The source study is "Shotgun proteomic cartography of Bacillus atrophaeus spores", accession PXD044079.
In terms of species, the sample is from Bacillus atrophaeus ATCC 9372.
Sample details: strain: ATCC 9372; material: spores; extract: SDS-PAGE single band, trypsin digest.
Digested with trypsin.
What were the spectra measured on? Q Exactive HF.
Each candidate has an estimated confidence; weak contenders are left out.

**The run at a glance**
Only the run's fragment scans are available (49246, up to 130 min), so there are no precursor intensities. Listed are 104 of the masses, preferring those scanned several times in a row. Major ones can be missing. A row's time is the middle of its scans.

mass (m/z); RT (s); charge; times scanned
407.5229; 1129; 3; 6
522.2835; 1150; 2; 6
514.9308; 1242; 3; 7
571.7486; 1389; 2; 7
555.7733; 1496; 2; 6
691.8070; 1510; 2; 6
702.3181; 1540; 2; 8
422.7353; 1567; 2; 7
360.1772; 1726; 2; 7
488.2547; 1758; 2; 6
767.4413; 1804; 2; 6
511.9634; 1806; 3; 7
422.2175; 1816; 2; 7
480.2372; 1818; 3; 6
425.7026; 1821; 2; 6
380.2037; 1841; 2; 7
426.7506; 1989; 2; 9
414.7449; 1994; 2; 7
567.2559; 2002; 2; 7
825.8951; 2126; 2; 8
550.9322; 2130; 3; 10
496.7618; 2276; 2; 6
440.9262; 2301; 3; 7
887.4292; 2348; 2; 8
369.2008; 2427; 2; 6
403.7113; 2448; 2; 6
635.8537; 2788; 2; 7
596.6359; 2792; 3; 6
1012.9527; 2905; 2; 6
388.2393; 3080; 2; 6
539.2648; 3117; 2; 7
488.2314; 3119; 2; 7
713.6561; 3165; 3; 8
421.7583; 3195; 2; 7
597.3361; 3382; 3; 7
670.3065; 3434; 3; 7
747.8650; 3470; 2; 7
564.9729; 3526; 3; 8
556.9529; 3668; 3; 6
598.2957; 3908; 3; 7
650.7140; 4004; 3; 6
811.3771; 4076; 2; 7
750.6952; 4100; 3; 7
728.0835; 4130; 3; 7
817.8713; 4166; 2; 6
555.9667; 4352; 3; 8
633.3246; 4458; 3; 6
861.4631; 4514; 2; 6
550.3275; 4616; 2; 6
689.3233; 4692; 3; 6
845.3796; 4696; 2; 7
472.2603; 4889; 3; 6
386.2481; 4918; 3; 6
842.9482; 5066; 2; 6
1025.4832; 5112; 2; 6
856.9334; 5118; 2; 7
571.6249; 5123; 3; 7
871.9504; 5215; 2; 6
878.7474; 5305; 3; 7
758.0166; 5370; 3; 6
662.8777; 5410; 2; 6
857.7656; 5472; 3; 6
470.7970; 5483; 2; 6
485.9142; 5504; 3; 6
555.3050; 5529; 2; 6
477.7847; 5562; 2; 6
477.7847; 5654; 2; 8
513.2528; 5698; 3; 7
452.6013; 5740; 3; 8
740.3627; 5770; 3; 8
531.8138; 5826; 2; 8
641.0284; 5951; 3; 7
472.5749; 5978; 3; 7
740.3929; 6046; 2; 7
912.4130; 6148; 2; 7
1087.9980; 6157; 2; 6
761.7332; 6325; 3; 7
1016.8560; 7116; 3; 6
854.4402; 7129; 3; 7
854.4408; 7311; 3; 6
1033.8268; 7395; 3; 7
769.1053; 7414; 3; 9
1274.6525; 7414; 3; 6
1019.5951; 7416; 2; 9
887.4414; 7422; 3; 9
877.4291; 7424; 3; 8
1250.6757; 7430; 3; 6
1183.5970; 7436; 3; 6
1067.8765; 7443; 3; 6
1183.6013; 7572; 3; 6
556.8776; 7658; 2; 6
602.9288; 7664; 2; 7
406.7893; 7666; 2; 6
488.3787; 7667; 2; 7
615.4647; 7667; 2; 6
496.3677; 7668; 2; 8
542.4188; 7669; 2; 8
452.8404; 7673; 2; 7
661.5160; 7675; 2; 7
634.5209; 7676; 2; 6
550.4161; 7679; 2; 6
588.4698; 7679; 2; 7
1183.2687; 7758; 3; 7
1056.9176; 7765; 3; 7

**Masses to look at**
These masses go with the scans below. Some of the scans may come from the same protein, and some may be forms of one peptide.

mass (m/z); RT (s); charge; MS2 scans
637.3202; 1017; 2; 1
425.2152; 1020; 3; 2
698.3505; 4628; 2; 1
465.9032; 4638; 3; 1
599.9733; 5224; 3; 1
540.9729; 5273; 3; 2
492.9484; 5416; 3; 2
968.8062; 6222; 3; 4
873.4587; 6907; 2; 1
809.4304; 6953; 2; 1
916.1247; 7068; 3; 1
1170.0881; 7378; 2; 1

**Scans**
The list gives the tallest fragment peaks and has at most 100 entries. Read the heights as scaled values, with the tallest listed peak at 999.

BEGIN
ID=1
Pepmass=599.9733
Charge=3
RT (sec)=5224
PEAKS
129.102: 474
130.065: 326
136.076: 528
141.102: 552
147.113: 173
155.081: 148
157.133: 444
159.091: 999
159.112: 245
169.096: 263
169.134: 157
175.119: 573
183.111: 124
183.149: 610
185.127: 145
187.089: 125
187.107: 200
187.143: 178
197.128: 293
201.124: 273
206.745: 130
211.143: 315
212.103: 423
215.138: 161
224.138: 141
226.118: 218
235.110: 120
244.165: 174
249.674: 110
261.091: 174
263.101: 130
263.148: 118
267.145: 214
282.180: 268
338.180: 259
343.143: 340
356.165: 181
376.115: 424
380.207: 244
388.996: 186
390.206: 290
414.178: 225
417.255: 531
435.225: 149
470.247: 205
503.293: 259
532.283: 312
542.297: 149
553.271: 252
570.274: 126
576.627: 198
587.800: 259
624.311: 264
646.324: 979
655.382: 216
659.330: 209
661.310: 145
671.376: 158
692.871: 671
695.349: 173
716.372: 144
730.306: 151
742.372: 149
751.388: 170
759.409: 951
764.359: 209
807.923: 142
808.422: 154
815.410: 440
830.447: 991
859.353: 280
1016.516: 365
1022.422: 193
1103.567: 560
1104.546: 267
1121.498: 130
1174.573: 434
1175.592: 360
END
Peak labels: 175.12 (y1 +R), 417.26 (y4 +GGK), 532.28 (y5 +D), 646.32 (y6 +N), 759.41 (y7 +L), 380.21 (y7^2), 830.45 (y8 +A), 1016.52 (y9 +W), 1103.57 (y10 +S), 587.80 (y11^2 +A), 692.87 (y13^2 +PI), 815.41 (y16^2 +GGM), 169.10 (b2 +AP), 226.12 (b3 +G), 414.18 (b5 +GM), 624.31 (b7 +PI), 695.35 (b8 +A), 141.10 (a2), 155.08 (int PG), 157.13 (int IA-28), 183.15 (int PI-28), 185.13 (int IA), 211.14 (int PI), 212.10 (int PGG), 282.18 (int PIA), 343.14 (int PGGM), 159.09 (immonium W)
Proposed peptide: APGGMPIASWALNDGGKR (0.99)

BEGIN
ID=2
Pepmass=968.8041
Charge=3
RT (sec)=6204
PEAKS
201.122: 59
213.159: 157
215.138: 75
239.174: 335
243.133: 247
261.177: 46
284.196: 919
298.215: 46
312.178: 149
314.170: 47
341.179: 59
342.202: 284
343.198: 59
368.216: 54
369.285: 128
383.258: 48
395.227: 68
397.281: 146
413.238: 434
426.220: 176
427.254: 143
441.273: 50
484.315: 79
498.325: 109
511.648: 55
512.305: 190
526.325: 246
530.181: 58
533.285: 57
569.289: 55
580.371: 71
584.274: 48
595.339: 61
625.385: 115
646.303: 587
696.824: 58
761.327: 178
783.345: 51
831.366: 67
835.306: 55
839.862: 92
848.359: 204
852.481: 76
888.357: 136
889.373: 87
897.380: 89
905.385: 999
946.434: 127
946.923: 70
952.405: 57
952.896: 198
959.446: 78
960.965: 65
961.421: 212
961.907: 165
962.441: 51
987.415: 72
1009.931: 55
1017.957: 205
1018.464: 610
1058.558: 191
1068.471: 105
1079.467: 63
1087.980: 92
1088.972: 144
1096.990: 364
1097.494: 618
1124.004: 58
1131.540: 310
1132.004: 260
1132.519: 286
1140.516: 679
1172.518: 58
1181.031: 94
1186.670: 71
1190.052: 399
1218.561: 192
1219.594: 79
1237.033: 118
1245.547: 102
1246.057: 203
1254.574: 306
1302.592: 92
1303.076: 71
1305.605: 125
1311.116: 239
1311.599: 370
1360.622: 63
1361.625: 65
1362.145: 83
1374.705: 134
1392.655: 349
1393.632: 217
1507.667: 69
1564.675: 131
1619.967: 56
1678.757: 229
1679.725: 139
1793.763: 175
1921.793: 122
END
Peak labels: 312.18 (y2 +HR), 426.22 (y3 +N), 646.30 (y5 +GY), 761.33 (y6 +D), 848.36 (y7 +S), 905.39 (y8 +G), 1018.46 (y9 +L), 1131.54 (y10 +L), 1305.61 (y12 +SS), 1392.66 (y13 +S), 696.82 (y13^2), 1507.67 (y14 +D), 1564.68 (y15 +G), 1678.76 (y16 +N), 839.86 (y16^2), 1793.76 (y17 +D), 897.38 (y17^2), 1921.79 (y18 +Q), 961.42 (y18^2), 1017.96 (y19^2 +I), 1068.47 (y20^2 +T), 1096.99 (y21^2 +G), 1140.52 (y22^2 +S), 1190.05 (y23^2 +V), 1254.57 (y24^2 +E), 1311.12 (y25^2 +L), 1360.62 (y26^2 +V), 284.20 (b3 +IAV), 397.28 (b4 +L), 526.33 (b5 +E), 625.39 (b6 +V), 888.36 (y8-17), 831.37 (y16-17^2), 952.41 (y18-18^2), 952.90 (y18-17^2), 1087.98 (y21-18^2), 1132.00 (y22-17^2), 1181.03 (y23-18^2), 1245.55 (y24-18^2), 1246.06 (y24-17^2), 1302.59 (y25-17^2), 852.48 (b9-18), 369.29 (a4), 498.33 (a5), 201.12 (int SL), 213.16 (int VL), 215.14 (int TI), 243.13 (int LE), 342.20 (int VLE), 343.20 (int TIQ), 413.24 (int AVLE), 1097.49 (y21^2 isotope)
Proposed peptide: IAVLEVSGTIQDNGDSSSLLGSDGYNHR (0.99)

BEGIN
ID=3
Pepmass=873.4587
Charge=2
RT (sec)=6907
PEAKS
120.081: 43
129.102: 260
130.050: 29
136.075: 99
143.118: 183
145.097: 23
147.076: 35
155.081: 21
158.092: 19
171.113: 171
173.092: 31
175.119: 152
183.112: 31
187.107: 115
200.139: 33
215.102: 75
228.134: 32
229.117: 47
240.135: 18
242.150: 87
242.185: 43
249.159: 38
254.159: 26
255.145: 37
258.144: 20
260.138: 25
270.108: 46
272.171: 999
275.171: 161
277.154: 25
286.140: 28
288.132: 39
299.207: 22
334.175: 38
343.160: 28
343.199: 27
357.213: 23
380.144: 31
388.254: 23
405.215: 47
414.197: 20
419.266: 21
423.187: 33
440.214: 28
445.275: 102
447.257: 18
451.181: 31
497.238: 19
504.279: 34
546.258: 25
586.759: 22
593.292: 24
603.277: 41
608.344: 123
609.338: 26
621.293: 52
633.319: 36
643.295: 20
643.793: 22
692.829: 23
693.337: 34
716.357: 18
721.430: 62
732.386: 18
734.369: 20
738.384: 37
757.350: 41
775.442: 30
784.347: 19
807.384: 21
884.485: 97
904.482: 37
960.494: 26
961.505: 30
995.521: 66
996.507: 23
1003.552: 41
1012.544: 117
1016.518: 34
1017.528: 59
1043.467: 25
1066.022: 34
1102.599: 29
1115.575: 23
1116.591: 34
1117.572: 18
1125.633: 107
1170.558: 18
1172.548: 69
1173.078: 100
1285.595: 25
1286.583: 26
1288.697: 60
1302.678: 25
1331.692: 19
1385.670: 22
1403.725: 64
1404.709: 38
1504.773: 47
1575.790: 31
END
Peak labels: 147.08 (y1 +Q), 275.17 (y2 +K), 388.25 (y3 +L), 445.28 (y4 +G), 608.34 (y5 +Y), 721.43 (y6 +L), 884.49 (y7 +Y), 1012.54 (y8 +Q), 1125.63 (y9 +I), 1288.70 (y10 +Y), 1403.73 (y11 +D), 1504.77 (y12 +T), 1575.79 (y13 +A), 171.11 (b2 +GI), 242.15 (b3 +A), 343.20 (b4 +T), 621.29 (b6 +DY), 734.37 (b7 +I), 130.05 (y1-17), 258.14 (y2-17), 995.52 (y8-17), 440.21 (b5-18), 603.28 (b6-18), 716.36 (b7-18), 143.12 (a2), 593.29 (a6), 299.21 (int GLK), 334.18 (int LYG), 380.14 (int TDY), 405.22 (int YIQ), 447.26 (int LYGL), 451.18 (int ATDY), 497.24 (int YLYG), 136.08 (immonium Y)
Proposed peptide: GIATDYIQYLYGLKQ (0.99)

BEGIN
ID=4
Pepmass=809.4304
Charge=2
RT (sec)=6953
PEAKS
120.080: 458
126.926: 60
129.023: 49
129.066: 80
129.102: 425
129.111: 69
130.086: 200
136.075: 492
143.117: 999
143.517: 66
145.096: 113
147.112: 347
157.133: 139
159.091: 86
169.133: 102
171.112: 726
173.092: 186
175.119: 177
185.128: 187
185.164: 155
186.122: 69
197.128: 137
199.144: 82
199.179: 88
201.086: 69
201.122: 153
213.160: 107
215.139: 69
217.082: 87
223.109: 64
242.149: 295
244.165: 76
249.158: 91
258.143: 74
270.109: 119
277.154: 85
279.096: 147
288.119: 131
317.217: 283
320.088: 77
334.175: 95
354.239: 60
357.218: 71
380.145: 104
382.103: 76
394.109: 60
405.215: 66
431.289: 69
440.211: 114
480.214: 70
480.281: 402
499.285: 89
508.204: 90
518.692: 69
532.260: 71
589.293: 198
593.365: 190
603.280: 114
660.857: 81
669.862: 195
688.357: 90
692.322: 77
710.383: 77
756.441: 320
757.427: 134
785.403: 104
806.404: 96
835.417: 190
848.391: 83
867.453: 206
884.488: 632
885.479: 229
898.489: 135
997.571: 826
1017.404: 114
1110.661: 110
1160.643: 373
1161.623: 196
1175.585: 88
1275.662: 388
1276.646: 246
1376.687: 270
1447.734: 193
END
Relative to scan 3, this peptide measures about 128.06 Da lighter. The peaks in common include scan 3's b2 and b3. Moved by the same mass: that scan's y2 to 147.11 (y1 here), y4 to 317.22 (y3 here), y5 to 480.28 (y4 here), y6 to 593.37 (y5 here), y7 to 756.44 (y6 here).
Peak labels: 147.11 (y1 +K), 317.22 (y3 +GL), 480.28 (y4 +Y), 593.37 (y5 +L), 756.44 (y6 +Y), 884.49 (y7 +Q), 997.57 (y8 +I), 499.29 (y8^2), 1160.64 (y9 +Y), 1275.66 (y10 +D), 1376.69 (y11 +T), 1447.73 (y12 +A), 171.11 (b2 +GI), 242.15 (b3 +A), 129.10 (y1-18), 130.09 (y1-17), 867.45 (y7-17), 440.21 (b5-18), 603.28 (b6-18), 143.12 (a2), 145.10 (int AT-28), 157.13 (int IA-28), 173.09 (int AT), 185.13 (int IA), 217.08 (int TD), 249.16 (int YI-28), 270.11 (int ATD-18), 277.15 (int YI), 279.10 (int DY), 288.12 (int ATD), 334.18 (int LYG), 380.15 (int TDY), 405.22 (int YIQ), 136.08 (immonium Y)
Proposed peptide: GIATDYIQYLYGLK (0.99)

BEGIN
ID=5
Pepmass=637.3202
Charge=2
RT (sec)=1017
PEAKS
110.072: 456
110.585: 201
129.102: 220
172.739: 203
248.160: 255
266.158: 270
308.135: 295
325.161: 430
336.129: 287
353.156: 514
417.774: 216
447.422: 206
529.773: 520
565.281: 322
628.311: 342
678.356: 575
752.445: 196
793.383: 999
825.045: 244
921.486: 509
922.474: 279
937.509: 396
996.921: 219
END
Peak labels: 565.28 (y5), 678.36 (y6 +I), 793.38 (y7 +D), 921.49 (y8 +K), 529.77 (y9^2 +H), 353.16 (b4), 325.16 (a4), 628.31 (precursor-18^2), 266.16 (int HK), 110.07 (immonium H)
Proposed peptide: SGAHKDIMSATR (0.90)

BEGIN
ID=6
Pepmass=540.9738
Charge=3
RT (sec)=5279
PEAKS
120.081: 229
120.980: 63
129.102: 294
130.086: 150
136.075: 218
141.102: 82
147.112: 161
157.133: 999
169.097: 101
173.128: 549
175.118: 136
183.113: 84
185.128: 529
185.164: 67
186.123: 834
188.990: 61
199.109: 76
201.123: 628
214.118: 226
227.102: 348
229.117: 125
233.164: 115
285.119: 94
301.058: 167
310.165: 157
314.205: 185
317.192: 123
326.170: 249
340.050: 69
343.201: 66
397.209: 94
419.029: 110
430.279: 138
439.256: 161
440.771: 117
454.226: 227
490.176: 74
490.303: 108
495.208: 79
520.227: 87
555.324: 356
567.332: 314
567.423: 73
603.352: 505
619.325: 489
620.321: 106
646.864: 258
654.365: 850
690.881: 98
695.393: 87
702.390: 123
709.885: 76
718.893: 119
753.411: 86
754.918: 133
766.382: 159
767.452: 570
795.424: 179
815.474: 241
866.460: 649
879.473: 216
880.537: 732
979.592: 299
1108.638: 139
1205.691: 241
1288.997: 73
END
Peak labels: 175.12 (y1 +R), 317.19 (y3 +AA), 430.28 (y4 +I), 567.33 (y5 +H), 654.37 (y6 +S), 767.45 (y7 +I), 880.54 (y8 +L), 440.77 (y8^2), 979.59 (y9 +V), 490.30 (y9^2), 1108.64 (y10 +E), 1205.69 (y11 +P), 603.35 (y11^2), 646.86 (y12^2 +S), 718.89 (y14^2 +GS), 185.13 (b2 +LA), 709.89 (y14-18^2), 157.13 (a2), 173.13 (int IS-28), 183.11 (int IS-18), 199.11 (int PE-28), 201.12 (int IS), 227.10 (int PE), 229.12 (int EV), 314.21 (int LIS), 326.17 (int PEV), 439.26 (int PEVL)
Proposed peptide: LAGSSPEVLISHIAAR (0.99)

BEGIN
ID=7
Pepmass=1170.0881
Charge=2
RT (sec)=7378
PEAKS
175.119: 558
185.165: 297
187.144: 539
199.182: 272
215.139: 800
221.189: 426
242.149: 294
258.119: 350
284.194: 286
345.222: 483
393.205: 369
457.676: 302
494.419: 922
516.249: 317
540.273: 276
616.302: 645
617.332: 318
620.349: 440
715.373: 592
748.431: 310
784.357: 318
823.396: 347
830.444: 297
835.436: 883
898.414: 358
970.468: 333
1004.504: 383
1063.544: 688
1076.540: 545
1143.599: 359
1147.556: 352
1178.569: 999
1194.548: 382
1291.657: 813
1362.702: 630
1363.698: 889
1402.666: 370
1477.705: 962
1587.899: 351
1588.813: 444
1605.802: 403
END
Peak labels: 175.12 (y1 +R), 345.22 (y3 +GI), 620.35 (y5 +FQ), 835.44 (y7 +SQ), 1063.54 (y9 +DL), 1178.57 (y10 +D), 1291.66 (y11 +I), 1362.70 (y12 +A), 1477.71 (y13 +D), 1605.80 (y14 +Q), 215.14 (b2 +TL), 187.14 (a2), 284.19 (int LLG), 1363.70 (y12 isotope)
Proposed peptide: TLLGDSFQDAIDDLSQFQGIR (0.90)

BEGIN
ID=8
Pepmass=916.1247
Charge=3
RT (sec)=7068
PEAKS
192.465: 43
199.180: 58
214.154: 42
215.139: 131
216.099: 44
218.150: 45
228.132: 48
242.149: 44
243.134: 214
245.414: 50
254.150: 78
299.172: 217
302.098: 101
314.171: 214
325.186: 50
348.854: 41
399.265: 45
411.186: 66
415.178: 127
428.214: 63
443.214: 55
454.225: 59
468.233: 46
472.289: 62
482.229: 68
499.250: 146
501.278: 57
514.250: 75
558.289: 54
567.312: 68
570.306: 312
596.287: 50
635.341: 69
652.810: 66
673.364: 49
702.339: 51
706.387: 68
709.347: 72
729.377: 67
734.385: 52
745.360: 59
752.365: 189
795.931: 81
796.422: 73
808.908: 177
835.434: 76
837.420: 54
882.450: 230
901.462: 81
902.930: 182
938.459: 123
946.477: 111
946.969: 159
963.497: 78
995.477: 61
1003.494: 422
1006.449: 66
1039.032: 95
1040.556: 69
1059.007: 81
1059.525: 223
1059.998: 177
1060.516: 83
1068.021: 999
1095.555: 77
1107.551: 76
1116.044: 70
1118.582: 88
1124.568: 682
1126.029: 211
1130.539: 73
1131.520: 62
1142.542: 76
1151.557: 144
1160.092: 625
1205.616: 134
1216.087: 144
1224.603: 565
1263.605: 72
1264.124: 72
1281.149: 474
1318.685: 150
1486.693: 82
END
Peak labels: 570.31 (y4), 752.37 (y12^2), 808.91 (y13^2 +L), 882.45 (y14^2 +F), 946.48 (y15^2 +Q), 1003.49 (y16^2 +N), 1068.02 (y17^2 +E), 1124.57 (y18^2 +I), 1160.09 (y19^2 +A), 1224.60 (y20^2 +E), 1281.15 (y21^2 +L), 299.17 (b3 +GQL), 428.21 (b4 +E), 499.25 (b5 +A), 1130.54 (b10), 1486.69 (y12-17), 1059.01 (y17-18^2), 1059.53 (y17-17^2), 1116.04 (y18-17^2), 1151.56 (y19-17^2), 1216.09 (y20-17^2), 411.19 (b4-17), 482.23 (b5-17), 837.42 (b8-18), 214.15 (int QL-28), 215.14 (int LE-28), 228.13 (int LN), 242.15 (int QL), 243.13 (int LE), 314.17 (int LEA), 443.21 (int EAIE)
Proposed peptide: GQLEAIENQFLSLNGQYRDFFTR (0.99)

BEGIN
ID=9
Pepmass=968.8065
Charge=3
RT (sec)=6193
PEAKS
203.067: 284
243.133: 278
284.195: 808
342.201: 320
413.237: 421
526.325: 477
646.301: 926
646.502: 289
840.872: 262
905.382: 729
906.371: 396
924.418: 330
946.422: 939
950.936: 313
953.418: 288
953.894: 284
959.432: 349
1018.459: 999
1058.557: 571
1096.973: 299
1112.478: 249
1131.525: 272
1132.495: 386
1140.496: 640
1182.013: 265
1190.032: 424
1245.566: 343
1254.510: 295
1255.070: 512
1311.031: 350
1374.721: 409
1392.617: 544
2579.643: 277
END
Same precursor as scan 2 and at about the same time. The peaks in common include scan 2's b5, y5, y8, y9, y10, y21^2, y22^2 and y23^2.
Peak labels: 646.30 (y5), 905.38 (y8 +GSD), 1018.46 (y9 +L), 1131.53 (y10 +L), 1392.62 (y13 +SSS), 1096.97 (y21^2), 1140.50 (y22^2 +S), 1190.03 (y23^2 +V), 284.20 (b3 +IAV), 526.33 (b5 +LE), 1245.57 (y24-18^2), 243.13 (int LE), 342.20 (int VLE), 413.24 (int AVLE)
Proposed peptide: IAVLEVSGTIQDNGDSSSLLGSDGYNHR (0.90)

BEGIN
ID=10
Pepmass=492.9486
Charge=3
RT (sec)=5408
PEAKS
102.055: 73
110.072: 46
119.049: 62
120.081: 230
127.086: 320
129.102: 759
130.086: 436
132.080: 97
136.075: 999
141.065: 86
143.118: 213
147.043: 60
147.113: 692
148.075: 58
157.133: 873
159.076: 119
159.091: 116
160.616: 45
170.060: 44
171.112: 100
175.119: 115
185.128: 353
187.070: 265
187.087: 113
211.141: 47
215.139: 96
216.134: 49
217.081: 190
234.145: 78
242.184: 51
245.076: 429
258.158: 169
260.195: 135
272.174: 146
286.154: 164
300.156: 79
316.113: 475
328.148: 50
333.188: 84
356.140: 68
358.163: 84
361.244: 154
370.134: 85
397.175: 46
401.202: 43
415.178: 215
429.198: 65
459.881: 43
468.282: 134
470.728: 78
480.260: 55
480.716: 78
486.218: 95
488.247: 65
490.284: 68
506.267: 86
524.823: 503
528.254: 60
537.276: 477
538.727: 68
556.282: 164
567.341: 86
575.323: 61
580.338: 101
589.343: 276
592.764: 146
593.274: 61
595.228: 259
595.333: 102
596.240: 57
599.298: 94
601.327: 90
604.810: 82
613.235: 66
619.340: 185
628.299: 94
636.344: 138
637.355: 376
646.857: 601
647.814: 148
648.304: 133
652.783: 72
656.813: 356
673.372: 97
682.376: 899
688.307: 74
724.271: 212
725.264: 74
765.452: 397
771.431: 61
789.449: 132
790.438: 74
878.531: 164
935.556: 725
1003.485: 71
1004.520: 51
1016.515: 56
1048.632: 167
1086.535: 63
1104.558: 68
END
Peak labels: 147.11 (y1 +K), 260.20 (y2 +I), 361.24 (y3 +T), 490.28 (y4 +E), 637.36 (y5 +F), 765.45 (y6 +K), 878.53 (y7 +I), 935.56 (y8 +G), 468.28 (y8^2), 1048.63 (y9 +L), 524.82 (y9^2), 589.34 (y10^2 +E), 646.86 (y11^2 +D), 682.38 (y12^2 +A), 185.13 (b2 +LA), 300.16 (b3 +D), 429.20 (b4 +E), 599.30 (b6 +LG), 129.10 (y1-18), 130.09 (y1-17), 242.18 (y2-18), 619.34 (y5-18), 580.34 (y10-18^2), 673.37 (y12-18^2), 157.13 (a2), 401.20 (a4), 143.12 (int LG-28), 159.08 (int AD-28), 171.11 (int LG), 187.07 (int AD), 215.14 (int TI), 217.08 (int DE-28), 245.08 (int DE), 316.11 (int ADE), 358.16 (int DEL), 415.18 (int DELG), 102.06 (immonium E), 120.08 (immonium F)
Proposed peptide: LADELGIKFETIK (0.99)

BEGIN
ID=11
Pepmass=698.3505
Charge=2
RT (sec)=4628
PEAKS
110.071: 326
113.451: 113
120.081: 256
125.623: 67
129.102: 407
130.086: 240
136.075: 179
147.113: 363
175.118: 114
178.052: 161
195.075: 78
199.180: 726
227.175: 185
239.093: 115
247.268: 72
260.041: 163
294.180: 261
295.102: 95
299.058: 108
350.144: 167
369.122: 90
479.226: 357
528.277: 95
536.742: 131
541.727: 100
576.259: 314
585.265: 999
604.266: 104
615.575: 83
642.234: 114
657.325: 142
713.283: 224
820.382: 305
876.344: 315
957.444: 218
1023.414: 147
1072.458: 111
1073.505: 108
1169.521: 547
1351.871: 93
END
Peak labels: 147.11 (y1 +K), 294.18 (y2 +F), 528.28 (y4 +AY), 657.33 (y5 +E), 820.38 (y6 +Y), 957.44 (y7 +H), 479.23 (y7^2), 1072.46 (y8 +D), 536.74 (y8^2), 1169.52 (y9 +P), 585.27 (y9^2), 227.18 (b2 +IL), 129.10 (y1-18), 130.09 (y1-17), 576.26 (y9-18^2), 199.18 (a2), 350.14 (int PDH), 713.28 (int PDHYEA), 110.07 (immonium H), 120.08 (immonium F), 136.08 (immonium Y)
Proposed peptide: ILPDHYEAYFK (0.99)

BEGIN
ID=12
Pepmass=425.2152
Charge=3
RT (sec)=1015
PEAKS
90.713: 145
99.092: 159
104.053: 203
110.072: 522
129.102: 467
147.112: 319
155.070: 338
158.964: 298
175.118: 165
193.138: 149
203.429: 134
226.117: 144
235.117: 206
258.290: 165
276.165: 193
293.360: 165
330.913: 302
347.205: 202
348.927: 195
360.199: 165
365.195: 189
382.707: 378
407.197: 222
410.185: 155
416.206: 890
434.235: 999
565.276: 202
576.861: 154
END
Peak labels: 175.12 (y1 +R), 276.17 (y2 +T), 347.21 (y3 +A), 434.24 (y4 +S), 565.28 (y5 +M), 104.05 (immonium M), 110.07 (immonium H)
Proposed peptide: SGAHKDIMSATR (0.90)

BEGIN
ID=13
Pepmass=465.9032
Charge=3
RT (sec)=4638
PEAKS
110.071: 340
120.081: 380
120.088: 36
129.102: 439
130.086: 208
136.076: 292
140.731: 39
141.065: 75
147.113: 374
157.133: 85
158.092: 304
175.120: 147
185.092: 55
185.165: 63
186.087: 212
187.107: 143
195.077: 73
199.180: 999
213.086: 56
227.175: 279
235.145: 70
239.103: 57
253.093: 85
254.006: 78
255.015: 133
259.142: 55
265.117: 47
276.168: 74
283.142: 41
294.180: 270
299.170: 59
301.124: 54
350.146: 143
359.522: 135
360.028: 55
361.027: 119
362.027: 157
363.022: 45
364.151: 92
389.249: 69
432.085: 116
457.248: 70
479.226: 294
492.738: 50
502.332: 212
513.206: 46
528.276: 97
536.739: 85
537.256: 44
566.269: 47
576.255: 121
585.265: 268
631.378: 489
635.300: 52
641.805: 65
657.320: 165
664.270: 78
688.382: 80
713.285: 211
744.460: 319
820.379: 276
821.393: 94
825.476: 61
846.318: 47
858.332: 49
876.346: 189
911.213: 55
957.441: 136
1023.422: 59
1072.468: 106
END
Same neutral mass as scan 11, at another charge and at about the same time. The peaks in common include that scan's y4, y5, y6, y7, y7^2, y8, y8^2 and y9^2.
Peak labels: 147.11 (y1 +K), 294.18 (y2 +F), 457.25 (y3 +Y), 528.28 (y4 +A), 657.32 (y5 +E), 820.38 (y6 +Y), 957.44 (y7 +H), 479.23 (y7^2), 1072.47 (y8 +D), 536.74 (y8^2), 585.27 (y9^2 +P), 641.81 (y10^2 +L), 227.18 (b2 +IL), 129.10 (y1-18), 130.09 (y1-17), 276.17 (y2-18), 576.26 (y9-18^2), 199.18 (a2), 185.09 (int PD-28), 213.09 (int PD), 253.09 (int DH), 350.15 (int PDH), 364.15 (int YEA), 513.21 (int PDHY), 713.29 (int PDHYEA), 110.07 (immonium H), 120.08 (immonium F), 136.08 (immonium Y)
Proposed peptide: ILPDHYEAYFK (0.99)

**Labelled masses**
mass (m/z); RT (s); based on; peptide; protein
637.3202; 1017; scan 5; SGAHKDIMSATR; Signal peptide peptidase (A0ABM5M090)
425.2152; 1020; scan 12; SGAHKDIMSATR; Signal peptide peptidase (A0ABM5M090)
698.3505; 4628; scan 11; ILPDHYEAYFK; Two-component response regulator (A0ABM5LZW8)
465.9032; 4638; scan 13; ILPDHYEAYFK; Two-component response regulator (A0ABM5LZW8)
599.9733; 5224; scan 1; APGGMPIASWALNDGGKR; Monooxygenase (A0ABM5M2J2)
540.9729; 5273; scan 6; LAGSSPEVLISHIAAR; Monooxygenase (A0ABM5M2J2)
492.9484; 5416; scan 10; LADELGIKFETIK; Signal peptide peptidase (A0ABM5M090)
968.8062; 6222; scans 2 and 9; IAVLEVSGTIQDNGDSSSLLGSDGYNHR; Signal peptide peptidase (A0ABM5M090)
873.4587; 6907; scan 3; GIATDYIQYLYGLKQ; Damage-inducible protein DinB (A0ABM5LUS4)
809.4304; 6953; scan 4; GIATDYIQYLYGLK; Damage-inducible protein DinB (A0ABM5LUS4)
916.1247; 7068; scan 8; GQLEAIENQFLSLNGQYRDFFTR; Damage-inducible protein DinB (A0ABM5LUS4)
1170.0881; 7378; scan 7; TLLGDSFQDAIDDLSQFQGIR; Damage-inducible protein DinB (A0ABM5LUS4)

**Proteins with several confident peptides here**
- Scans 1 and 6: 2 peptides of Monooxygenase (BATR1942_16955, A0ABM5M2J2). These scans cover residues 51-66 and 109-126 of its 333 residues.
- Scans 2, 5, 9, 10 and 12: 3 peptides of Signal peptide peptidase (BATR1942_12500, A0ABM5M090). These scans cover residues 59-86 and 181-205 of its 334 residues.
- Scans 3, 4, 7 and 8: 4 peptides of Damage-inducible protein DinB (BATR1942_03055, A0ABM5LUS4). These scans cover residues 58-101 and 152-166 of its 166 residues.